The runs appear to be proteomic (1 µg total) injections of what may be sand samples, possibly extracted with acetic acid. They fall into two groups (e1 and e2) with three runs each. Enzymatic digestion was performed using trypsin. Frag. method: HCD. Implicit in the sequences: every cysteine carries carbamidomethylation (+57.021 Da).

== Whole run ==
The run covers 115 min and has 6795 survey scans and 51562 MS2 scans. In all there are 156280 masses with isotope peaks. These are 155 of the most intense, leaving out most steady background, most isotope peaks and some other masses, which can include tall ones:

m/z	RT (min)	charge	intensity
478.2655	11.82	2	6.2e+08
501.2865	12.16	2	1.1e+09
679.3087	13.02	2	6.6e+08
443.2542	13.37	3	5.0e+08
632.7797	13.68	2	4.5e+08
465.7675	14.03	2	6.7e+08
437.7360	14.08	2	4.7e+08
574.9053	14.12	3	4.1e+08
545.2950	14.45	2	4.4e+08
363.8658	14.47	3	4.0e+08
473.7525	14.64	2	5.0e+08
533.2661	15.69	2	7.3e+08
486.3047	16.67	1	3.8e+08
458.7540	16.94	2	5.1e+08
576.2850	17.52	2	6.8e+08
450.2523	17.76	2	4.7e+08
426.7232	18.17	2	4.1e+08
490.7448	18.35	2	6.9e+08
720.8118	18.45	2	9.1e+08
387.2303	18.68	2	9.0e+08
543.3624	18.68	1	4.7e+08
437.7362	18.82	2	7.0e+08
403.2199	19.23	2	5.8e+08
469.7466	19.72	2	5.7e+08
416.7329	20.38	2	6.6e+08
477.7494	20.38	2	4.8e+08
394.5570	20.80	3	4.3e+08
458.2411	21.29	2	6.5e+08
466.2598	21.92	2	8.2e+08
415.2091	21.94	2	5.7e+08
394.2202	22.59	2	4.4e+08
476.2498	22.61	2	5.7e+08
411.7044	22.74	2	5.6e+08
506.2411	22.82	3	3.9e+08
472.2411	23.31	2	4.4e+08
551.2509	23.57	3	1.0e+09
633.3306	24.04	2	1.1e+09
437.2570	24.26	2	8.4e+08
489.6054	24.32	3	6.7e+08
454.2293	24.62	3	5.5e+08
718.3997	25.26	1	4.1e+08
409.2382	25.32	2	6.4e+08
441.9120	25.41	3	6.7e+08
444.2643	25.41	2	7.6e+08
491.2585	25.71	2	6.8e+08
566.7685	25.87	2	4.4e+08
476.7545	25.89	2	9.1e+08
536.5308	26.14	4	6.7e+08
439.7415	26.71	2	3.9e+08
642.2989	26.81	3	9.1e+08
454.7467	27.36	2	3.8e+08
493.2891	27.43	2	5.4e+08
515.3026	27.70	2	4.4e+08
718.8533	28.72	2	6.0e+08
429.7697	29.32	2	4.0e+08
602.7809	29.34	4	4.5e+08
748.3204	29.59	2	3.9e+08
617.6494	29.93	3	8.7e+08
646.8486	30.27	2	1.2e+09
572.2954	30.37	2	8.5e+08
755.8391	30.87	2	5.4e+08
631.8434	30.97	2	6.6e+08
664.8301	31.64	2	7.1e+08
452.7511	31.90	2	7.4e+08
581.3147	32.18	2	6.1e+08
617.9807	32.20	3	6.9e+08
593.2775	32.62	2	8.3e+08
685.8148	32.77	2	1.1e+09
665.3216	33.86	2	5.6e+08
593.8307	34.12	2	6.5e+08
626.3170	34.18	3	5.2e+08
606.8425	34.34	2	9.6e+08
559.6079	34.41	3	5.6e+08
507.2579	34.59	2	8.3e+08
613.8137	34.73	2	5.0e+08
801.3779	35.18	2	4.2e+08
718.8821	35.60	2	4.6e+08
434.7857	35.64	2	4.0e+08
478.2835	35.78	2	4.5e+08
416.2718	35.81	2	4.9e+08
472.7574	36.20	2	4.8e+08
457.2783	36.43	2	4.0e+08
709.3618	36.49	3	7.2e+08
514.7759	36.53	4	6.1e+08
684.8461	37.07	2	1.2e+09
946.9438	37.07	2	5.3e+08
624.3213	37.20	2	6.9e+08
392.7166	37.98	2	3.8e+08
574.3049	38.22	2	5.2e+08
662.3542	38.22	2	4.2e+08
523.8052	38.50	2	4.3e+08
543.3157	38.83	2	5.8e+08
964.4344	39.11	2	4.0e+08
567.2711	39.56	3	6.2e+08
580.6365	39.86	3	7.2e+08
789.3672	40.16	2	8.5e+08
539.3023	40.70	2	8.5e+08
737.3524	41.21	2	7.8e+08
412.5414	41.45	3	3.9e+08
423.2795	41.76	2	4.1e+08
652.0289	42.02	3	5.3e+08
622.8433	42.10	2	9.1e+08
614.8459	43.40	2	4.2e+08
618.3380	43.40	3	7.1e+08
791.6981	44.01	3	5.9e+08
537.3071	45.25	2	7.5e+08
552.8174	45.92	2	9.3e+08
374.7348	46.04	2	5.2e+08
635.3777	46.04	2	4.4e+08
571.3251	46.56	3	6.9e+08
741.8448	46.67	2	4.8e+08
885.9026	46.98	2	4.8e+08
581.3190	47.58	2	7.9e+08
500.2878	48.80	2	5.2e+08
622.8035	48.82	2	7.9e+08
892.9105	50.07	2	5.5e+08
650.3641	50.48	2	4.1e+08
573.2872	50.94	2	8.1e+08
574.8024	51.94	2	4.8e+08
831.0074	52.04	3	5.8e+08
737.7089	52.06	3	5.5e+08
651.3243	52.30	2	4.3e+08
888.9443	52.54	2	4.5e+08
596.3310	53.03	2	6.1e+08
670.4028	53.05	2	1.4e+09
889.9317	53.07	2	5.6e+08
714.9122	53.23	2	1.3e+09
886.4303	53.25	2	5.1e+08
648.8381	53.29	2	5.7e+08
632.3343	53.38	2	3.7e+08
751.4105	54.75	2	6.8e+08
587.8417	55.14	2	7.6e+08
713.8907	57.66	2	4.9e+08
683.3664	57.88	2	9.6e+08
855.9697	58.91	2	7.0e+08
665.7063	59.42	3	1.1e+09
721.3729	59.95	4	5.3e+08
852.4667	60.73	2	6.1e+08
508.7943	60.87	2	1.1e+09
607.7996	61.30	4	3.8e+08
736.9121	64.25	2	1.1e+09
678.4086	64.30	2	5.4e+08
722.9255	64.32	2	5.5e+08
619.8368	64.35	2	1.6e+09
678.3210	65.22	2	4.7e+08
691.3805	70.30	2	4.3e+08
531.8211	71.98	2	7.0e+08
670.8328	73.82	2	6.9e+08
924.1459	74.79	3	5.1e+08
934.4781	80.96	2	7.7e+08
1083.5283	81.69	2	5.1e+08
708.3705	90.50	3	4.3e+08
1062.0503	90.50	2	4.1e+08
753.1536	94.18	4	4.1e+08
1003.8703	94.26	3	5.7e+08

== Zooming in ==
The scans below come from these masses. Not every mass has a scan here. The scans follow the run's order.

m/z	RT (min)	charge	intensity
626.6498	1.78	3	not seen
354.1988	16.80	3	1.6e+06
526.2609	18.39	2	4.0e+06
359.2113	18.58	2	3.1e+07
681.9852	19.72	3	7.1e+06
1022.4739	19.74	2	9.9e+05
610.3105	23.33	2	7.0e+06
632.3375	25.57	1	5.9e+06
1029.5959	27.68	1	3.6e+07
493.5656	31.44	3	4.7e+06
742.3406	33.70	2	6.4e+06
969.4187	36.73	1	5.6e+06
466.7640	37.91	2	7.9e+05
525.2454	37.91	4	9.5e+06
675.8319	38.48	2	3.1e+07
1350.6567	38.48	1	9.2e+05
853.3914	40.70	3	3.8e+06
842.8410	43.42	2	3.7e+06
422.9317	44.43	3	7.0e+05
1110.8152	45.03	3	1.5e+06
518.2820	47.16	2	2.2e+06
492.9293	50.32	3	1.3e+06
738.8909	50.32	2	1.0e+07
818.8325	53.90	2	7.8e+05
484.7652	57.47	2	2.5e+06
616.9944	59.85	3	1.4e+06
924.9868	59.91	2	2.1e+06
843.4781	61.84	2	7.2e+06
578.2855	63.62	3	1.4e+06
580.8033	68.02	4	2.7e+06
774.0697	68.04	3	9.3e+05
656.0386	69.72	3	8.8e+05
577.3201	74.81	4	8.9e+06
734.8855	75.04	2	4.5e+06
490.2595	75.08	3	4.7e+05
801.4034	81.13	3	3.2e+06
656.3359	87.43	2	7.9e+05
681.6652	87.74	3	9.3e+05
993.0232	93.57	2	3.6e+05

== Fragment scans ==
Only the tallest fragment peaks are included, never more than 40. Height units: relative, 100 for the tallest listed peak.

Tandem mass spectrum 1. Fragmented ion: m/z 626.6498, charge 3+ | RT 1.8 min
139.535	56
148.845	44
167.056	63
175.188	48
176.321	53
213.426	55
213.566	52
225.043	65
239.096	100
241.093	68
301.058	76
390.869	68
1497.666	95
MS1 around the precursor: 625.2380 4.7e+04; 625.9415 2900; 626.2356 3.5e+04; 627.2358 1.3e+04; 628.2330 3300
Matched peaks: none
Putative peptide: unknown

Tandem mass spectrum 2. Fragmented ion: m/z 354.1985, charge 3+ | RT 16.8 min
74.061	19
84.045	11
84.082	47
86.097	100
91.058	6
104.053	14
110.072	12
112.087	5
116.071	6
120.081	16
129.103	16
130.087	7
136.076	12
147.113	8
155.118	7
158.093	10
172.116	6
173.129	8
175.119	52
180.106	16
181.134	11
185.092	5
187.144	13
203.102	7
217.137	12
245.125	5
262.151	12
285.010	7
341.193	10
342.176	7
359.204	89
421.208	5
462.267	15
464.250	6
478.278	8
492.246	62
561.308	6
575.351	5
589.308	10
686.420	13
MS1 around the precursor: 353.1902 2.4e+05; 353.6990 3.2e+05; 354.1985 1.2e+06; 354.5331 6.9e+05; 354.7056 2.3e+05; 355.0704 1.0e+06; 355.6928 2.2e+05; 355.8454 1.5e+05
Matched peaks: immonium L/I at 86.097, y3 at 359.204, b4 at 492.246, y1 at 175.119, immonium K-17 at 84.082, y3^2 at 180.106, immonium Y at 136.076, y2 at 262.151, immonium E-18 at 84.045, y3-18 at 341.193, y1-17 at 158.093, y3-17 at 342.176, a4 at 464.250, y2-17 at 245.125, internal PS at 185.092, b3 at 421.208, immonium R-17 at 112.087
Putative peptide: KYEAPIPSR
Reliability: 99%
Runners-up: none in contention

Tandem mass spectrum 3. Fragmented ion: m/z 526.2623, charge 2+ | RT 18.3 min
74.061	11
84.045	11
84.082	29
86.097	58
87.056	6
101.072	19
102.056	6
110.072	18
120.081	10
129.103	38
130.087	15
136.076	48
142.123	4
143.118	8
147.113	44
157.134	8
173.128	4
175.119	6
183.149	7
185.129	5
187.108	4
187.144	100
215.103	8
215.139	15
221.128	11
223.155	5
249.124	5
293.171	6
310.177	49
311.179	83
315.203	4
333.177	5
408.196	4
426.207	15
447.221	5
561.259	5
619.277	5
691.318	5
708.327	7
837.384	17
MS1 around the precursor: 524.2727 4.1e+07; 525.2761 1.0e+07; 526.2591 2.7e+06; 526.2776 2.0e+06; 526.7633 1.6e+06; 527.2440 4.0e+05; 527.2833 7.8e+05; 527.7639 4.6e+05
Matched peaks: a2 at 187.144, immonium L/I at 86.097, y1 at 147.113, y1-18 at 129.103, immonium K-17 at 84.082, y7 at 837.384, y1-17 at 130.087, b2 at 215.139, immonium E-18 at 84.045, a1 at 74.061, immonium F at 120.081, y6 at 708.327, immonium E at 102.056, immonium N at 87.056, y5 at 561.259, y4 at 447.221, y3 at 333.177
Putative peptide: TIEFNNGEK
Reliability: 90%
Runners-up: none in contention

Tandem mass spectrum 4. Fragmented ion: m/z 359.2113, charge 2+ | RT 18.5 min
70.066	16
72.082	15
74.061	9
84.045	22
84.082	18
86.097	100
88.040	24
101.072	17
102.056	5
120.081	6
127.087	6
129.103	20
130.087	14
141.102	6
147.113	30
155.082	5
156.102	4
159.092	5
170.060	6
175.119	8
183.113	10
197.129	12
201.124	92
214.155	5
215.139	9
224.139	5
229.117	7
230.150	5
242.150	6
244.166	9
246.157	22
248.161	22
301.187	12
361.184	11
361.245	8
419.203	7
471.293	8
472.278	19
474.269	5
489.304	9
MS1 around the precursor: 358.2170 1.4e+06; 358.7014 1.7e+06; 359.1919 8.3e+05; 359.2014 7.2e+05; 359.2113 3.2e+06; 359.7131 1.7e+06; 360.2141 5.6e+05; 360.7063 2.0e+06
Matched peaks: immonium L/I at 86.097, a2 at 201.124, y1 at 147.113, a1 at 88.040, y2 at 248.161, y1-18 at 129.103, y5-17 at 472.278, immonium K-17 at 84.082, y1-17 at 130.087, internal IT-18 at 197.129, immonium T at 74.061, internal IT at 215.139, y5 at 489.304, y5-18 at 471.293, y3 at 361.245, b2 at 229.117, internal LGA at 242.150, y2-18 at 230.150
Putative peptide: DLGAITK
Reliability: 30%
Runners-up: DLGALTK, 30%
These differ only by I and L, which have the same mass.

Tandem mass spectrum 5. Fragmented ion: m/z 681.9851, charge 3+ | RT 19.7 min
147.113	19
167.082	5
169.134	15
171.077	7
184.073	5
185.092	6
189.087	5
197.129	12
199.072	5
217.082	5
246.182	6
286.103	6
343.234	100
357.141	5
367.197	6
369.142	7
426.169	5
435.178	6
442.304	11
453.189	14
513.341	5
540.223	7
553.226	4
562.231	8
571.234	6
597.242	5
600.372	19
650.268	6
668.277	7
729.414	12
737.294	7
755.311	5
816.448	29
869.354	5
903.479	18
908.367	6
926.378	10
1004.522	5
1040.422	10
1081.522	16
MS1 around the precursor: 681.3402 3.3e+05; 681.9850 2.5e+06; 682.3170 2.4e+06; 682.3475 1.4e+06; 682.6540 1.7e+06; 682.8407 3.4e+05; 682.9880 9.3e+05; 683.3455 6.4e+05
Matched peaks: y3 at 343.234, y8 at 816.448, y1 at 147.113, y6 at 600.372, y9 at 903.479, internal VP-28 at 169.134, b3 at 453.189, y7 at 729.414, internal VP at 197.129, y4 at 442.304, b10 at 926.378, b11 at 1040.422, b12-18^2 at 562.231, internal TS-18 at 171.077, b7-18 at 737.294, b4 at 540.223, b6 at 668.277, b6-18 at 650.268, y2 at 246.182, b9^2 at 435.178, b12^2 at 571.234, b10-18 at 908.367, b5 at 597.242, internal SE-18 at 199.072, y5 at 513.341, internal SE at 217.082, b7 at 755.311, y10 at 1004.522, b9 at 869.354, internal TS at 189.087
Putative peptide: EWHSGASGGGNTSSESAVPVK
Reliability: 99%
Runners-up: none in contention

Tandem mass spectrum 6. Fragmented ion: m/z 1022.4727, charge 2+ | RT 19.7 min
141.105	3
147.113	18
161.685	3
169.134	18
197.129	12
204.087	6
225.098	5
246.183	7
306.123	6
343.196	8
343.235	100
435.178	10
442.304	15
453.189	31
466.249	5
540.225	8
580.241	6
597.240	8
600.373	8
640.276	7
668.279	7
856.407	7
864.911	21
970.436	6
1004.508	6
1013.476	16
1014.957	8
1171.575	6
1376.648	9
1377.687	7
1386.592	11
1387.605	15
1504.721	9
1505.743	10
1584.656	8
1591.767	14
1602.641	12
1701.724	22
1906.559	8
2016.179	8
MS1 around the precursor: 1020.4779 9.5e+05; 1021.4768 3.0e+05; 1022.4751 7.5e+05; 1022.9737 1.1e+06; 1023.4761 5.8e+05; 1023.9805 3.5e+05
Same neutral mass as scan 5, at another charge and at about the same time. The peaks in common include that scan's b4, b5, b6, y1, y2, y3, y4 and y6.
Matched peaks: y3 at 343.235, b3 at 453.189, b18 at 1701.724, y19^2 at 864.911, internal VP-28 at 169.134, y1 at 147.113, precursor-18^2 at 1013.476, y4 at 442.304, y18 at 1591.767, internal VP at 197.129, b17 at 1602.641, b3-18 at 435.178, y17 at 1504.721, y15 at 1376.648, y6 at 600.373, b4 at 540.225, b17-18 at 1584.656, b5 at 597.240, b6 at 668.279, y2 at 246.183, y19-17^2 at 856.407, internal HS at 225.098
Putative peptide: EWHSGASGGGNTSSESAVPVK
Reliability: 99%
Runners-up: none in contention

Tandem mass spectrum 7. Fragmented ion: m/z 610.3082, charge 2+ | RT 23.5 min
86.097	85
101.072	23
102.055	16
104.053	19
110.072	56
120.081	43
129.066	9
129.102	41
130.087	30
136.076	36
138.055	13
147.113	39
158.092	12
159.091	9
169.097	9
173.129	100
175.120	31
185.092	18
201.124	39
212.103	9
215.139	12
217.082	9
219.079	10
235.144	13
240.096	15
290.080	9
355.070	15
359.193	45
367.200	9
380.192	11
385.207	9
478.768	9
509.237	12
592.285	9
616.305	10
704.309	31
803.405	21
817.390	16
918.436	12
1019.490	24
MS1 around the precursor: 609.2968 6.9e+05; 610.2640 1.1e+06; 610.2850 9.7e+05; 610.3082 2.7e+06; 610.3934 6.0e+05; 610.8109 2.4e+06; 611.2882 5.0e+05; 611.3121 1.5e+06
Matched peaks: a2 at 173.129, immonium L/I at 86.097, y3 at 359.193, y1-18 at 129.102, b2 at 201.124, y1 at 147.113, y6 at 704.309, y1-17 at 130.087, y9 at 1019.490, immonium E at 102.055, y7 at 817.390, internal LT at 215.139, y8 at 918.436, b4-18 at 385.207, internal SE at 217.082
Putative peptide: SLTTISEEPDK
Reliability: 99%
Runners-up: none in contention

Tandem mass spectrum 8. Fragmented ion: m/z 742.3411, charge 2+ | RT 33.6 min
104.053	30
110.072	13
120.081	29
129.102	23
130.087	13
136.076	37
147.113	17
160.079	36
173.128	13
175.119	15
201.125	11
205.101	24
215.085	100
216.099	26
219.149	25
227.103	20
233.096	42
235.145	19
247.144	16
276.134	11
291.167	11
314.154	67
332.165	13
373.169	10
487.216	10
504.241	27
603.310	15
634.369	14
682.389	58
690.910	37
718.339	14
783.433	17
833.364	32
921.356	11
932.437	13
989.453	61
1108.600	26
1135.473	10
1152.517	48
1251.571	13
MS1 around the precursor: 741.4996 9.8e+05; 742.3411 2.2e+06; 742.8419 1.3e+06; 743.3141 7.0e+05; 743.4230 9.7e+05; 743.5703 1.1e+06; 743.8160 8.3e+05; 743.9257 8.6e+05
Matched peaks: b2-18 at 215.085, b3-18 at 314.154, y9 at 989.453, y10 at 1152.517, b2 at 233.096, immonium Y at 136.076, y7 at 833.364, immonium M at 104.053, y4 at 504.241, a2 at 205.101, y1-18 at 129.102, y1 at 147.113, y5 at 603.310, y6 at 718.339, internal TV-28 at 173.128, b3 at 332.165, y1-17 at 130.087, y8 at 932.437, internal TV at 201.125, y4-17 at 487.216, y3-17 at 373.169
Putative peptide: MTVYGVDDVNQDK
Reliability: 99%
Runners-up: none in contention

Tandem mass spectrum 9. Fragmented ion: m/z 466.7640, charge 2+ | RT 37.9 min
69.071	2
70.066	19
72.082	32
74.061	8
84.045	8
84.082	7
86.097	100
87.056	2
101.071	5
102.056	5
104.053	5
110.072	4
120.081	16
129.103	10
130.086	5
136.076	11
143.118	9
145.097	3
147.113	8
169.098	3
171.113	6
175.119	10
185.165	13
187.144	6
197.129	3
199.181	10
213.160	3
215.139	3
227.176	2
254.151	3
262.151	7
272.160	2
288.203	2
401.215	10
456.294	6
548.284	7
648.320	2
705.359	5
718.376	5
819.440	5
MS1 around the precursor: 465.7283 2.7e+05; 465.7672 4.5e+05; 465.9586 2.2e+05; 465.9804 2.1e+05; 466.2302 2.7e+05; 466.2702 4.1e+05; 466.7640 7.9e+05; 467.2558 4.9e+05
Matched peaks: immonium L/I at 86.097, immonium P at 70.066, immonium F at 120.081, y3 at 401.215, y1 at 175.119, a2 at 143.118, immonium T at 74.061, immonium E-18 at 84.045, y4 at 548.284, internal TL-28 at 187.144, b2 at 171.113, y7 at 819.440, immonium E at 102.056, internal TL-18 at 197.129, b3-18 at 254.151, internal TL at 215.139, b3 at 272.160
Putative peptide: LGTLFPER
Reliability: 99%
Runners-up: none in contention

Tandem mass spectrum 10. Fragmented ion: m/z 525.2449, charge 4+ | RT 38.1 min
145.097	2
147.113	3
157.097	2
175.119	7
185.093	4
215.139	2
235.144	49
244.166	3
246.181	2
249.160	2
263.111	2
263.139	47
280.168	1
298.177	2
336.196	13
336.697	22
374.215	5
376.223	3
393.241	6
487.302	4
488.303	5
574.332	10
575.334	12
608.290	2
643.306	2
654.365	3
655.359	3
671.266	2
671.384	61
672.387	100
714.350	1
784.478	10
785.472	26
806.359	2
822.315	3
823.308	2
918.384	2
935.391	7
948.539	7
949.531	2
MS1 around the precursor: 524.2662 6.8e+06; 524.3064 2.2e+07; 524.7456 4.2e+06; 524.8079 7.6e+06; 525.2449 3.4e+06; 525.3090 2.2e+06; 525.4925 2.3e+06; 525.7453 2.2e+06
Matched peaks: none
Putative peptide: unassigned

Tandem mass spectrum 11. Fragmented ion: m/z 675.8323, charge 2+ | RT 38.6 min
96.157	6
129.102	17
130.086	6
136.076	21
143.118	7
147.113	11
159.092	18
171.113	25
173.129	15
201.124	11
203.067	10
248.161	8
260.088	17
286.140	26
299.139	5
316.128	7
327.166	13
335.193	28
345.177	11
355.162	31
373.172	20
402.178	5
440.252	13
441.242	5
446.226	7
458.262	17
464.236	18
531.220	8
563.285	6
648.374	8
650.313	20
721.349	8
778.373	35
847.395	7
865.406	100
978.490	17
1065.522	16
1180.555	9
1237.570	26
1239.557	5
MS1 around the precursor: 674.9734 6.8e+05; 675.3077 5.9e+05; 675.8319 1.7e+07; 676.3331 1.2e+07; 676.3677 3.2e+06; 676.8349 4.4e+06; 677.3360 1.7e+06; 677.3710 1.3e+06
Matched peaks: y8 at 865.406, y7 at 778.373, b4-18 at 355.162, y3 at 335.193, b3 at 286.140, y12 at 1237.570, b2 at 171.113, b4 at 373.172, y5 at 650.313, y4 at 464.236, immonium W at 159.092, y9 at 978.490, y1-18 at 129.102, internal GDS at 260.088, y10 at 1065.522, internal SI-28 at 173.129, a4 at 345.177, internal SI at 201.124, y1 at 147.113, internal DS at 203.067, y11 at 1180.555, y6 at 721.349, y2 at 248.161, a2 at 143.118, y4-18 at 446.226, internal WE at 316.128, y8-18 at 847.395, y1-17 at 130.086, internal SGAW at 402.178
Putative peptide: IGDSISGAWESTK
Reliability: 99%
Runners-up: none in contention

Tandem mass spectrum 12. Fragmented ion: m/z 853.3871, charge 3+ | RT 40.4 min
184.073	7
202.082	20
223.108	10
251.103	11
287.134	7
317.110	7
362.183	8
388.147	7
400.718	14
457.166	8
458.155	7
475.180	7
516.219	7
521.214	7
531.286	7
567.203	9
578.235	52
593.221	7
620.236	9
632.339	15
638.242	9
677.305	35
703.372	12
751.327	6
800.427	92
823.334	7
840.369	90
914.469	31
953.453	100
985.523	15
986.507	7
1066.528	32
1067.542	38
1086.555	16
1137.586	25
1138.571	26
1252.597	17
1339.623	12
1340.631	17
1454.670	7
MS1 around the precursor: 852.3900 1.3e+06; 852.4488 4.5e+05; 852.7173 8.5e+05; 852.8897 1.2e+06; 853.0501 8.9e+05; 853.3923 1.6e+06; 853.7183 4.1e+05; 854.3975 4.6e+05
Matched peaks: none
Putative peptide: no peptide assigned
Some peaks fit a peptide that may have been co-isolated: YSNSDAIIYVGCGER/2 at m/z 852.39, with b2 at 251.103, y4 at 521.214, b5 at 567.203, y5 at 578.235, b6 at 638.242, y6 at 677.305, b7 at 751.327, y7 at 840.369, y8 at 953.453, y9 at 1066.528, y11 at 1252.597, y12 at 1339.623

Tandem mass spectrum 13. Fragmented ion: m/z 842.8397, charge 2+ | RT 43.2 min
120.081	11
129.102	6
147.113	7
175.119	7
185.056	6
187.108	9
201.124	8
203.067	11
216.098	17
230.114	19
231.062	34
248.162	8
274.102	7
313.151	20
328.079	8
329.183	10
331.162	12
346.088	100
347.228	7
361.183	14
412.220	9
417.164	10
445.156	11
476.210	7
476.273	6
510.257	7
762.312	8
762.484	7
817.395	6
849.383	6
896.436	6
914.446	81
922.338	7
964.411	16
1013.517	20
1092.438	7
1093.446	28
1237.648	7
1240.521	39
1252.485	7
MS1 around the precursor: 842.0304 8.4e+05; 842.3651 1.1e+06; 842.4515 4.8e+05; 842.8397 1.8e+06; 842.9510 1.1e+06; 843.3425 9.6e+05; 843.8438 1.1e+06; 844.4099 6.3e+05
Matched peaks: b3 at 346.088, y10 at 1240.521, b2 at 231.062, y9 at 1093.446, y8 at 964.411, b4 at 445.156, a2 at 203.067, immonium F at 120.081, a4 at 417.164, b3-18 at 328.079, y2 at 248.162, internal VT at 201.124, y3 at 347.228, y1 at 147.113, y1-18 at 129.102, y7 at 849.383, y4 at 476.273
Putative peptide: DDDVFEDDEEEVTK
Reliability: 99%
Runners-up: none in contention

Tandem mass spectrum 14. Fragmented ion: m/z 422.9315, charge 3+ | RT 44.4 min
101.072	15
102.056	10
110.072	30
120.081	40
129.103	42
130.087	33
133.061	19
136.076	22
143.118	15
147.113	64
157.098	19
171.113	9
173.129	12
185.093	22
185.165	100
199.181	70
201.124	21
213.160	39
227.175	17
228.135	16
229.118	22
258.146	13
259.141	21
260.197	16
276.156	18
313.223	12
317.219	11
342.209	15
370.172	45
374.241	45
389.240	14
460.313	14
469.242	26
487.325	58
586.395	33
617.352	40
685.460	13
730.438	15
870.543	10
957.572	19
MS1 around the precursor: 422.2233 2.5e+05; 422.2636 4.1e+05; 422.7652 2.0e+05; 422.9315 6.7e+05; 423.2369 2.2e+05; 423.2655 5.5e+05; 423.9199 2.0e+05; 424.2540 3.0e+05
Matched peaks: a2 at 185.165, y1 at 147.113, y5 at 487.325, y4 at 374.241, internal PSGQ at 370.172, y1-18 at 129.103, b2 at 213.160, y6 at 586.395, y1-17 at 130.087, internal PSGQV at 469.242, internal PS at 185.093, y10 at 957.572, internal PS-28 at 157.098, internal QV at 228.135, y2 at 260.197, internal LG-28 at 143.118, immonium Q at 101.072, y7 at 685.460, y3 at 317.219, y9 at 870.543, internal LG at 171.113
Putative peptide: VLPSGQVVLGGIK
Reliability: 50%
Runners-up: VLPSGQVVLGGLK, 50%
These differ only by I and L, which have the same mass.

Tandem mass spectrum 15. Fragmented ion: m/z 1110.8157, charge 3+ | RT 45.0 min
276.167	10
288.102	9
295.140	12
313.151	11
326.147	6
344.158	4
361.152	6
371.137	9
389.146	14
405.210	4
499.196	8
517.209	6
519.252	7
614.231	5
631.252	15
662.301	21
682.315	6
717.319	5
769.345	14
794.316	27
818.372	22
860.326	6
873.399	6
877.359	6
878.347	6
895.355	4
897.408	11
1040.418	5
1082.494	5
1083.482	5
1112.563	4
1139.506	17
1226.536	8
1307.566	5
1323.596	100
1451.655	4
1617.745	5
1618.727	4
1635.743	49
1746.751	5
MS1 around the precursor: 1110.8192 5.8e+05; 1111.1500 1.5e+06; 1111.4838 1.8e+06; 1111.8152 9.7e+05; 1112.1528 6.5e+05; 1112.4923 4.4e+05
Matched peaks: y12 at 1323.596, y15 at 1635.743, b6 at 794.316, y15^2 at 818.372, y12^2 at 662.301, y10 at 1139.506, b5 at 631.252, b3 at 389.146, y6 at 769.345, internal QPS-18 at 295.140, internal QPS at 313.151, y7 at 897.408, y2 at 276.167, b3-18 at 371.137, b2 at 288.102, b4-18 at 499.196, y11 at 1226.536, y4 at 519.252, y5 at 682.315, b4 at 517.209, y16-18^2 at 873.399, b7-18 at 877.359, internal NTQ-18 at 326.147, a3 at 361.152, y9 at 1082.494, b5-17 at 614.231, b8-18 at 1040.418, y13-18^2 at 717.319, internal NTQ at 344.158, b7 at 895.355, y13 at 1451.655, y3 at 405.210
Putative peptide: [Acetyl]-MNTQNYTYSTTGYQPSQPSGGQQSYNETR
Reliability: 99%
Runners-up: none in contention

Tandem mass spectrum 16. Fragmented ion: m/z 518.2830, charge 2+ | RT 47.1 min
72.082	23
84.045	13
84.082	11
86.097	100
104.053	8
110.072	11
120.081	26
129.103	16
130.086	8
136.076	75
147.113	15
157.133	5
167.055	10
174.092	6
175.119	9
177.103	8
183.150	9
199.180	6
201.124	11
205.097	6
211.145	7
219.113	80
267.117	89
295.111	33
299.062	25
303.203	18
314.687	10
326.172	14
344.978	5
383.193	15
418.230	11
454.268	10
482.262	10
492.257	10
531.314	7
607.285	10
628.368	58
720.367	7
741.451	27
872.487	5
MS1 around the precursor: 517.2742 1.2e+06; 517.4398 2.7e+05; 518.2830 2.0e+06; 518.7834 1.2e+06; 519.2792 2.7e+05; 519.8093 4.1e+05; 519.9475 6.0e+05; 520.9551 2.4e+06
Matched peaks: immonium L/I at 86.097, a2 at 267.117, immonium Y at 136.076, y6 at 628.368, b2 at 295.111, y7 at 741.451, immonium V at 72.082, y3 at 303.203, y1-18 at 129.103, internal PLDG at 383.193, y1 at 147.113, internal PLD at 326.172, y4 at 418.230, immonium K-17 at 84.082, internal PLDGV at 482.262, y6^2 at 314.687, internal LP-28 at 183.150, y1-17 at 130.086, immonium M at 104.053, internal LP at 211.145, y5 at 531.314, y8 at 872.487
Putative peptide: YMLPLDGVK
Reliability: 99%
Runners-up: none in contention

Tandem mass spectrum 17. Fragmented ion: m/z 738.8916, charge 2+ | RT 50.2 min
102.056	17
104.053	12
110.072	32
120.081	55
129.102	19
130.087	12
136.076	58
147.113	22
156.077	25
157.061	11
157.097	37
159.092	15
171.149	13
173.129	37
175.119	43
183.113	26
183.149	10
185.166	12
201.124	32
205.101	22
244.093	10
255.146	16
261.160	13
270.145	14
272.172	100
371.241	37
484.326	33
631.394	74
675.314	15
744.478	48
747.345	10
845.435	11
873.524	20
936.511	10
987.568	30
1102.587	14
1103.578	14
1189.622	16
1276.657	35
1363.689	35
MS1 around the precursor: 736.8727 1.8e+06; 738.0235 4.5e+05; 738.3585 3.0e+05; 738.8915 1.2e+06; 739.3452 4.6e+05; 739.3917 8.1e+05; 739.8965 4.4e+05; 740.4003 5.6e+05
Matched peaks: y2 at 272.172, y5 at 631.394, immonium F at 120.081, y6 at 744.478, y1 at 175.119, y3 at 371.241, a2 at 173.129, y12 at 1363.689, y11 at 1276.657, y4 at 484.326, b2 at 201.124, y8 at 987.568, b2-18 at 183.113, y7 at 873.524, immonium E at 102.056, y2-17 at 255.146, y10 at 1189.622, b3-18 at 270.145, y9 at 1102.587, internal IF at 261.160, internal NE at 244.093
Putative peptide: ISSSDNEIFLVPR
Reliability: 99%
Runners-up: none in contention

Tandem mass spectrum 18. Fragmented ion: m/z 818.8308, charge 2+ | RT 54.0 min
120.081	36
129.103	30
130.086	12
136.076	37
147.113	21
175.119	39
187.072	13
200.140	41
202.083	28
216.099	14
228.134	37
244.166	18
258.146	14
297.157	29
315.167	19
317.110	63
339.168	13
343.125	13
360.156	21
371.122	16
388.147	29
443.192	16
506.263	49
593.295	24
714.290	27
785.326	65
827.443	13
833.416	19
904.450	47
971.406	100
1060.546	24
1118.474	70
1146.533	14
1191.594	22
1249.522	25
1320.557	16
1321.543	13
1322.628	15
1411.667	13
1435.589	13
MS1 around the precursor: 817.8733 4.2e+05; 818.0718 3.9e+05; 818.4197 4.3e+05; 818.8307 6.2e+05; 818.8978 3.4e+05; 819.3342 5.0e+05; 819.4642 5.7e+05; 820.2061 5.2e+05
Matched peaks: y7 at 971.406, y8 at 1118.474, y6 at 785.326, b3 at 317.110, y1 at 175.119, immonium Y at 136.076, immonium F at 120.081, b4 at 388.147, b2 at 202.083, y5 at 714.290, y9 at 1249.522, b4-17 at 371.122, y10 at 1320.557, internal DA at 187.072, y11 at 1435.589
Putative peptide: SNDAMFWACEYSR
Reliability: 99%
Runners-up: none in contention

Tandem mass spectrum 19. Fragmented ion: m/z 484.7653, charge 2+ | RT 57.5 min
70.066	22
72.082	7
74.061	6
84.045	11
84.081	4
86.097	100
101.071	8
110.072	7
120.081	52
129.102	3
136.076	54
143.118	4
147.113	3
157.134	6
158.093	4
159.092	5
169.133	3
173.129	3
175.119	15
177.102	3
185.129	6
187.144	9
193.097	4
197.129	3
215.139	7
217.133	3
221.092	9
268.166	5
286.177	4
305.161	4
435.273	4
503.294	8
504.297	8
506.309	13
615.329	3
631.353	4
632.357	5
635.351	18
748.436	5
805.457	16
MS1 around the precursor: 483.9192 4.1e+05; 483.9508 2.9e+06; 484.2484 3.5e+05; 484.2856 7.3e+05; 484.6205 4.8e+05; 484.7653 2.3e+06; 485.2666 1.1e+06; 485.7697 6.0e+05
Matched peaks: immonium L/I at 86.097, immonium Y at 136.076, immonium F at 120.081, y5 at 635.351, y7 at 805.457, y1 at 175.119, y4 at 506.309, immonium E-18 at 84.045, b2 at 221.092, internal AL-28 at 157.134, internal AL at 185.129, y6 at 748.436, a2 at 193.097, y1-17 at 158.093, y2-17 at 305.161, y3 at 435.273
Putative peptide: YGIEALFR
Reliability: 99%
Runners-up: none in contention

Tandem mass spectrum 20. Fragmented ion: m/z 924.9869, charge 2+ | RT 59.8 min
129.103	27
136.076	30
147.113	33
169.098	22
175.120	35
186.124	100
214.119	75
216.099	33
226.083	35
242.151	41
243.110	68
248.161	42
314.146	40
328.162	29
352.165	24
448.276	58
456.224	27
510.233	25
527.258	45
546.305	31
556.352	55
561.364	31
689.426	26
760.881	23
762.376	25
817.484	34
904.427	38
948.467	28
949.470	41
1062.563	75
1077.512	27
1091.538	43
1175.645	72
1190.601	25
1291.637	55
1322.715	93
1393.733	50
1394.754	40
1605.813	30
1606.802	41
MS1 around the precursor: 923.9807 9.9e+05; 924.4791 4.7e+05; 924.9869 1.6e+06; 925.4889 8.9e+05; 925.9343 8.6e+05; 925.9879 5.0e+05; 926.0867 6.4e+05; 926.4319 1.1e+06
Matched peaks: a2 at 186.124, y11 at 1322.715, b2 at 214.119, y9 at 1062.563, y10 at 1175.645, internal NQ at 243.110, y4 at 448.276, y12 at 1393.733, b5 at 527.258, y2 at 248.161, internal QL at 242.151, internal NQA at 314.146, y7 at 817.484, y1 at 147.113, y5 at 561.364, b3 at 328.162, b4 at 456.224, y1-18 at 129.103, y6 at 689.426, b5-17 at 510.233
Putative peptide: NVNQAFLNMQQLSLTK
Reliability: 99%
Runners-up: none in contention

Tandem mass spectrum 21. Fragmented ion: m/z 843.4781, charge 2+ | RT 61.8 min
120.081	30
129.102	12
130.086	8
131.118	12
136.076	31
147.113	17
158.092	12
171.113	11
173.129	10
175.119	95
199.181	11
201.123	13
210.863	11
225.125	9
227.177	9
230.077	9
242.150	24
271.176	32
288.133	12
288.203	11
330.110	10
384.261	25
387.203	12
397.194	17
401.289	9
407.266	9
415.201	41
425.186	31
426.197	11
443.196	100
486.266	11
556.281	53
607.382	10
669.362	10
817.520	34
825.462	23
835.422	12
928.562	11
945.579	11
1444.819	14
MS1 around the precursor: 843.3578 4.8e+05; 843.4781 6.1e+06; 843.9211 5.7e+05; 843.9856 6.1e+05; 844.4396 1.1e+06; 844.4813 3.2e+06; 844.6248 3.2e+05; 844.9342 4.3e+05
Matched peaks: y7 at 817.520, immonium F at 120.081, b2 at 242.150, y1 at 147.113, y13 at 1444.819, y1-18 at 129.102, b4-17 at 426.197, y8 at 945.579, y5 at 607.382, y3 at 407.266, b2-17 at 225.125, y1-17 at 130.086
Putative peptide: LQSNANIQPISIFIK
Reliability: 90%
Runners-up: none in contention

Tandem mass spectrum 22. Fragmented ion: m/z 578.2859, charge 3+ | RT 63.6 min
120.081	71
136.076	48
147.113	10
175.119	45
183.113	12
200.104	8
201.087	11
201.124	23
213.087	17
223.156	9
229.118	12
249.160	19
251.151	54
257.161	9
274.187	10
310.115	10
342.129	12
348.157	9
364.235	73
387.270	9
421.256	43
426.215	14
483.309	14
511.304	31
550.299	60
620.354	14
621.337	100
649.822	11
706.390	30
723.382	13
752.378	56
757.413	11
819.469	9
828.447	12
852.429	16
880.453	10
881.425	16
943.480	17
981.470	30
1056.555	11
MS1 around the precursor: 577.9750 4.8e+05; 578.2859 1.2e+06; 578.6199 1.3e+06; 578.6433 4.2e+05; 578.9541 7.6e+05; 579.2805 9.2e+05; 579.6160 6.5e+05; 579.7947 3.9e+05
Matched peaks: y5 at 621.337, b3 at 364.235, immonium F at 120.081, y4 at 550.299, y6 at 752.378, b2 at 251.151, y1 at 175.119, y3 at 421.256, b4 at 511.304, b8 at 981.470, internal PD at 213.087, b7 at 852.429, y7 at 881.425, a4 at 483.309, b6 at 723.382, internal PDE at 342.129, internal AE at 201.087, y2 at 274.187, internal AEF at 348.157, y2-17 at 257.161, a2 at 223.156
Putative peptide: LHLFPDEEMAEFVR
Reliability: 99%
Runners-up: none in contention

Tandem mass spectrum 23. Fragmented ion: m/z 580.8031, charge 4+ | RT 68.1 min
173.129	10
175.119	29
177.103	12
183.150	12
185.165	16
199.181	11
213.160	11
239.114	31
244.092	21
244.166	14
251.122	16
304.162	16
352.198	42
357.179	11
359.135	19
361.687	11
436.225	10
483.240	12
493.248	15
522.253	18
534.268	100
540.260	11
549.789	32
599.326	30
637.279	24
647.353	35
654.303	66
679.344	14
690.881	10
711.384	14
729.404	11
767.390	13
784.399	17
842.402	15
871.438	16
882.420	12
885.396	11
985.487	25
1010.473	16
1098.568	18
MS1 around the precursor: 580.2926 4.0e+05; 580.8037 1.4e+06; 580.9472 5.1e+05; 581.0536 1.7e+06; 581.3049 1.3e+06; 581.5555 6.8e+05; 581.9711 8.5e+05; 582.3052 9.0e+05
Matched peaks: y4 at 534.268, b6 at 654.303, b3 at 352.198, y5 at 647.353, y9^2 at 549.789, b2 at 239.114, y10^2 at 599.326, y1 at 175.119, y8 at 985.487, b6-17 at 637.279, internal DQ at 244.092, b5-18 at 522.253, y9 at 1098.568, internal LV-28 at 185.165, b9 at 1010.473, y7 at 871.438, y8^2 at 493.248, y12-17^2 at 711.384, b7 at 767.390, b8 at 882.420, b4 at 483.240, internal LV at 213.160, internal IDQ at 357.179, b5 at 540.260, y7^2 at 436.225
Putative peptide: THLMGNIDQLVLNSHLPFDR
Reliability: 99%
Runners-up: none in contention

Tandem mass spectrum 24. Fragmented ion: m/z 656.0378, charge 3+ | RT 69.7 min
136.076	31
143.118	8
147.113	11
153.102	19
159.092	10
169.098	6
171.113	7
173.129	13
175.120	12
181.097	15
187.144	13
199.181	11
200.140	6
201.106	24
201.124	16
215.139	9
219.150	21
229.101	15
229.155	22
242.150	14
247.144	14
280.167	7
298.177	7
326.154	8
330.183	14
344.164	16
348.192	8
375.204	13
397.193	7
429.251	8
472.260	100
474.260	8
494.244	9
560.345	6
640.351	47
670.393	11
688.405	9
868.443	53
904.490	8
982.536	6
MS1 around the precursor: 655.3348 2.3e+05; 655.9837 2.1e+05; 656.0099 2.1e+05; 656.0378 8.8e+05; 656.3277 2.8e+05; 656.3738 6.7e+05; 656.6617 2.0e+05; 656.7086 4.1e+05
Matched peaks: y4 at 472.260, y8 at 868.443, y6 at 640.351, internal PM-28 at 201.106, a2 at 219.150, internal TV at 201.124, internal PM at 229.101, b2 at 247.144, internal LQ at 242.150, b3-18 at 330.183, y3 at 375.204, internal TV-28 at 173.129, y1 at 147.113, b6-18 at 670.393, b6 at 688.405, internal PMPAP at 494.244, b3 at 348.192, internal PMP at 326.154, b4-18 at 429.251, internal PTV-18 at 280.167, internal PMPA at 397.193, internal PTV at 298.177, b5 at 560.345, internal PA at 169.098
Putative peptide: VFTVLQPTVIPMPAPPMK
Reliability: 99%
Runners-up: none in contention

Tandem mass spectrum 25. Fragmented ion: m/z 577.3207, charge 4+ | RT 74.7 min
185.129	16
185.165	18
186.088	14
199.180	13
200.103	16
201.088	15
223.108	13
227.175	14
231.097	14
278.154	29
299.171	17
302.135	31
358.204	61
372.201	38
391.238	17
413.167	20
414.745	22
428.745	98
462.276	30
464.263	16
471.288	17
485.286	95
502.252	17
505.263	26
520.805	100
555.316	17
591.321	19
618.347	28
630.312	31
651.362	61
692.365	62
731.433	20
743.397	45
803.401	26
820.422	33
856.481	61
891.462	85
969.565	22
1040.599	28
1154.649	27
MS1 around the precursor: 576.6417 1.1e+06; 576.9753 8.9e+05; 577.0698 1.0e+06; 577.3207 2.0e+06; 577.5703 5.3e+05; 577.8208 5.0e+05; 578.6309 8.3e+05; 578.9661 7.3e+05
Matched peaks: b10^2 at 520.805, b8^2 at 428.745, b9^2 at 485.286, y8 at 891.462, y6 at 692.365, b8 at 856.481, b12^2 at 651.362, b7 at 743.397, b7^2 at 372.201, y7 at 820.422, b6 at 630.312, internal TEA at 302.135, y4 at 462.276, y2 at 278.154, b10 at 1040.599, b11 at 1154.649, y7-17 at 803.401, b9 at 969.565, y5 at 591.321, b5 at 502.252, y3 at 391.238, internal LAN at 299.171, internal AQ at 200.103, internal LA at 185.129, internal EA at 201.088, internal IL at 227.175, internal AN at 186.088, internal TE at 231.097, internal IL-28 at 199.180
Putative peptide: GGLHHQILLANFLAQTEALMK with an M+1 precursor
Reliability: 99%
Runners-up: none in contention

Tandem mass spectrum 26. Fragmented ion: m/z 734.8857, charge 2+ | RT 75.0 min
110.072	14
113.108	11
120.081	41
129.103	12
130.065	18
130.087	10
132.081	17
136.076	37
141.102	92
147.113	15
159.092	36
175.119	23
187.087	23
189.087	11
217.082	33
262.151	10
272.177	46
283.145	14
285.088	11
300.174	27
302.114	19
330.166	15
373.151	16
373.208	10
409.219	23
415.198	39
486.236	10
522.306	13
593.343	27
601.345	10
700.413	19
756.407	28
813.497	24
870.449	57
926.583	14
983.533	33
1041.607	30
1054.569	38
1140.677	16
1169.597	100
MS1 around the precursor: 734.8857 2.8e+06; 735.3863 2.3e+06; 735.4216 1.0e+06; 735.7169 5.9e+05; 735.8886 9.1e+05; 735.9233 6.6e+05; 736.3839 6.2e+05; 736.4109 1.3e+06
Matched peaks: y10 at 1169.597, y7 at 870.449, a2 at 272.177, immonium F at 120.081, b3 at 415.198, y9 at 1054.569, immonium Y at 136.076, immonium W at 159.092, y8 at 983.533, y6 at 756.407, b2 at 300.174, y5 at 593.343, y1 at 175.119, y3 at 409.219, internal WD at 302.114, internal WDA at 373.151, y4 at 522.306, b4 at 486.236, y2 at 262.151
Putative peptide: LWDALNYAIFSR
Reliability: 99%
Runners-up: none in contention
Likely co-fragmented peptide: SEIVDILVQGLQR/2 at m/z 735.42, with b2 at 217.082, b3 at 330.166, y5 at 601.345, y6 at 700.413, y7 at 813.497, y8 at 926.583, y9 at 1041.607, y10 at 1140.677

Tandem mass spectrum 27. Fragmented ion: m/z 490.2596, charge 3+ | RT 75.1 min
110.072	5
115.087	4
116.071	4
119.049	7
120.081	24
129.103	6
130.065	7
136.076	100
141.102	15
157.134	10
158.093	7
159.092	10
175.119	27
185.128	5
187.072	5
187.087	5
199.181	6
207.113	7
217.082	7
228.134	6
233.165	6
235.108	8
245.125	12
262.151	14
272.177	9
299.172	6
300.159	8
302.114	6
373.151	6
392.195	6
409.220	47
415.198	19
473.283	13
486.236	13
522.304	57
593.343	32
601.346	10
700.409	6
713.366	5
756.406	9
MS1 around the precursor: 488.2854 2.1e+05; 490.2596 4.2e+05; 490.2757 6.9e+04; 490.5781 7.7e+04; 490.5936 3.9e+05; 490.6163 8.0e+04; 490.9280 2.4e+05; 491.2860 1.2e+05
Same neutral mass as scan 26, at another charge and at about the same time. The peaks in common include scan 26's b3, b4, y1, y2, y3, y4, y5 and y6.
Matched peaks: immonium Y at 136.076, y4 at 522.304, y3 at 409.220, y5 at 593.343, y1 at 175.119, immonium F at 120.081, b3 at 415.198, y2 at 262.151, b4 at 486.236, y2-17 at 245.125, immonium W at 159.092, internal AL-28 at 157.134, y6 at 756.406, a2 at 272.177, internal YA at 235.108, internal YA-28 at 207.113, y1-17 at 158.093, y3-17 at 392.195, internal WDA at 373.151, internal WD at 302.114, internal LN at 228.134, internal ALN at 299.172, b6 at 713.366, internal DA at 187.072, internal AL at 185.128
Putative peptide: LWDALNYAIFSR
Reliability: 99%
Runners-up: none in contention

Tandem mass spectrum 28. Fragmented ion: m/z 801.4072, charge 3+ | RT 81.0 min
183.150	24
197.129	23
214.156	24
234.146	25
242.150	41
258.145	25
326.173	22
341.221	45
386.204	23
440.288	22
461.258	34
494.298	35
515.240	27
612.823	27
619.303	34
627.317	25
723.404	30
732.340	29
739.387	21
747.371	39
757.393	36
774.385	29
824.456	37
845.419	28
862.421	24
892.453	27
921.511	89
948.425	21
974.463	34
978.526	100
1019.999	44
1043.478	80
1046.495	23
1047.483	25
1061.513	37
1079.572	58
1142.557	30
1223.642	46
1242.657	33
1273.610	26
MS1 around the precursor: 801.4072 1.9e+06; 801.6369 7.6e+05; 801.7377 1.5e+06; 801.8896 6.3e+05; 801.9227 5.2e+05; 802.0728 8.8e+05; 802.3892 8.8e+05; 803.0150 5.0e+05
Matched peaks: y9 at 978.526, y8 at 921.511, b9-18 at 1043.478, y10 at 1079.572, b9 at 1061.513, y7 at 824.456, y4 at 494.298, y8^2 at 461.258, b8 at 974.463, y11 at 1242.657, b10-18 at 1142.557, y6 at 723.404, b6 at 774.385, internal PWTEFA at 732.340, b7 at 845.419, y11-18^2 at 612.823, b5 at 627.317, y2 at 234.146, a2 at 183.150
Putative peptide: LPWTEFAESVYTGPTTQFLSK
Reliability: 99%
Runners-up: none in contention

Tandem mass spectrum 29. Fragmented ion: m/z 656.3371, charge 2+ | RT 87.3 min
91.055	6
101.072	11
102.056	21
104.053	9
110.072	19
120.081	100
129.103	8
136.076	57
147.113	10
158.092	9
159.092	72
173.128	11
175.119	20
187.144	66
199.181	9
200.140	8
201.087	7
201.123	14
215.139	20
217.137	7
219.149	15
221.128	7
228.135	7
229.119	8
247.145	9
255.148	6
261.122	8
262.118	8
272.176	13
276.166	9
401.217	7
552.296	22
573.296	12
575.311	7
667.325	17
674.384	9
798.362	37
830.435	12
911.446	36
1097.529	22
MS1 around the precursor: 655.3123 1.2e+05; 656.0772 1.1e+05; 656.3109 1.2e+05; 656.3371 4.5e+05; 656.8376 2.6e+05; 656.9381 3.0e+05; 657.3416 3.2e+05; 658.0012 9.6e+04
Matched peaks: immonium F at 120.081, immonium W at 159.092, a2 at 187.144, y6 at 798.362, y7 at 911.446, y8 at 1097.529, y4 at 552.296, y1 at 175.119, b2 at 215.139, y5 at 667.325, immonium M at 104.053, y1-17 at 158.092, b3 at 401.217
Putative peptide: TLWLMDVMFR
Reliability: 99%
Runners-up: none in contention

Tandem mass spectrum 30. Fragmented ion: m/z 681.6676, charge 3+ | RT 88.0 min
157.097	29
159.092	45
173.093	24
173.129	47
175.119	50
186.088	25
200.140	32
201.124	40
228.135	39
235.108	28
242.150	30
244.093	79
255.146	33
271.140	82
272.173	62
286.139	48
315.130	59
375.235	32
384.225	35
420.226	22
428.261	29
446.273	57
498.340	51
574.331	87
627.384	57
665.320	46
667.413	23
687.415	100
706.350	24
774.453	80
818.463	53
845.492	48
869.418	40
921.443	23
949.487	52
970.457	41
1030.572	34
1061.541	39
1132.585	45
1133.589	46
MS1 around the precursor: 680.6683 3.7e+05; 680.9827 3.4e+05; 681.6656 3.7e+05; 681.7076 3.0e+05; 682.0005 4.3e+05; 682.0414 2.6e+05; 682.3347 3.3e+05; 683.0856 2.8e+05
Matched peaks: y6 at 774.453, b2 at 244.093, y2 at 272.173, b3 at 315.130, y5 at 627.384, y4 at 498.340, y1 at 175.119, y7 at 845.492, immonium W at 159.092, y9 at 1030.572, y2-17 at 255.146
Putative peptide: DQAFWMAYGQAFEIIPR
Reliability: 99%
Runners-up: none in contention

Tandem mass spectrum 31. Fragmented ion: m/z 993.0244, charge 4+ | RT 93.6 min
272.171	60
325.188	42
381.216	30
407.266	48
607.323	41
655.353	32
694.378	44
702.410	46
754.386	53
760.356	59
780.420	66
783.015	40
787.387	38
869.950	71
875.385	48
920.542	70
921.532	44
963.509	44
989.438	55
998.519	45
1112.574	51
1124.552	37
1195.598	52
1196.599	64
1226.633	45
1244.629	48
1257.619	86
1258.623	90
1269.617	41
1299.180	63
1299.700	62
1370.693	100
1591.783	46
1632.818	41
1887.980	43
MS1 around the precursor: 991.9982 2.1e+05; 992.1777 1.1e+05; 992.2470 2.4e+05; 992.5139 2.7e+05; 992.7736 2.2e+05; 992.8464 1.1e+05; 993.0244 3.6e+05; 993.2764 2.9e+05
Matched peaks: b12 at 1370.693, b11 M+1 at 1258.623, b11 at 1257.619, b7 at 780.420, y10 M+1 at 1196.599, y24^2 at 1299.180, y2 at 272.171, y6 at 754.386, y10 at 1195.598, internal PPIV at 407.266, b35-18^2 at 1887.980, internal PVQ at 325.188, y5 at 607.323, y14-17^2 at 787.387, y9 at 1124.552
Putative peptide: EHLSSILNSFEIPPIVGTEILSPVQAANQQFTSFPR with an M+2 precursor
Reliability: 55%
Runners-up: none in contention

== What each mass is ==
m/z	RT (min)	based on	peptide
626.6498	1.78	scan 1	no label
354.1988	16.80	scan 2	KYEAPIPSR
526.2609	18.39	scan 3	TIEFNNGEK
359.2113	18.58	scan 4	DLGAITK (only a guess)
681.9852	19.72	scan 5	EWHSGASGGGNTSSESAVPVK
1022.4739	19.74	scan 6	EWHSGASGGGNTSSESAVPVK
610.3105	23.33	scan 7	SLTTISEEPDK
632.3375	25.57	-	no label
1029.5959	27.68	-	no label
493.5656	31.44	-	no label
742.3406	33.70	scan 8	MTVYGVDDVNQDK
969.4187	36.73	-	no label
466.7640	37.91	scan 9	LGTLFPER
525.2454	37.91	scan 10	no label
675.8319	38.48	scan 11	IGDSISGAWESTK
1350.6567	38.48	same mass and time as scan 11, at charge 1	IGDSISGAWESTK
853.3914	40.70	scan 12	no label
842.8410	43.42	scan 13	DDDVFEDDEEEVTK
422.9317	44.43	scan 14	VLPSGQVVLGGIK (I or L uncertain)
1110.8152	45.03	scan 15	[Acetyl]-MNTQNYTYSTTGYQPSQPSGGQQSYNETR
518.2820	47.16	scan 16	YMLPLDGVK
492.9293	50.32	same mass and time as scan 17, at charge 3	ISSSDNEIFLVPR
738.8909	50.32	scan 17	ISSSDNEIFLVPR
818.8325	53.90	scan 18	SNDAMFWACEYSR
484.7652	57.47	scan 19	YGIEALFR
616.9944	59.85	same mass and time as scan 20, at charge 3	NVNQAFLNMQQLSLTK
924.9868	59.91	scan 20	NVNQAFLNMQQLSLTK
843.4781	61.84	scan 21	LQSNANIQPISIFIK
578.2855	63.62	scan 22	LHLFPDEEMAEFVR
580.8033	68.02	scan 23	THLMGNIDQLVLNSHLPFDR
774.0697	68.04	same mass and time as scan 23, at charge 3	THLMGNIDQLVLNSHLPFDR
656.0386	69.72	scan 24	VFTVLQPTVIPMPAPPMK
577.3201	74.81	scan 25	GGLHHQILLANFLAQTEALMK with an M+1 precursor
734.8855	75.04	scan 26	LWDALNYAIFSR
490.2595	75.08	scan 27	LWDALNYAIFSR
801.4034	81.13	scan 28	LPWTEFAESVYTGPTTQFLSK
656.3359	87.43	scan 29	TLWLMDVMFR
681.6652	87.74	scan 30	DQAFWMAYGQAFEIIPR
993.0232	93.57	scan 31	EHLSSILNSFEIPPIVGTEILSPVQAANQQFTSFPR with an M+2 precursor (uncertain)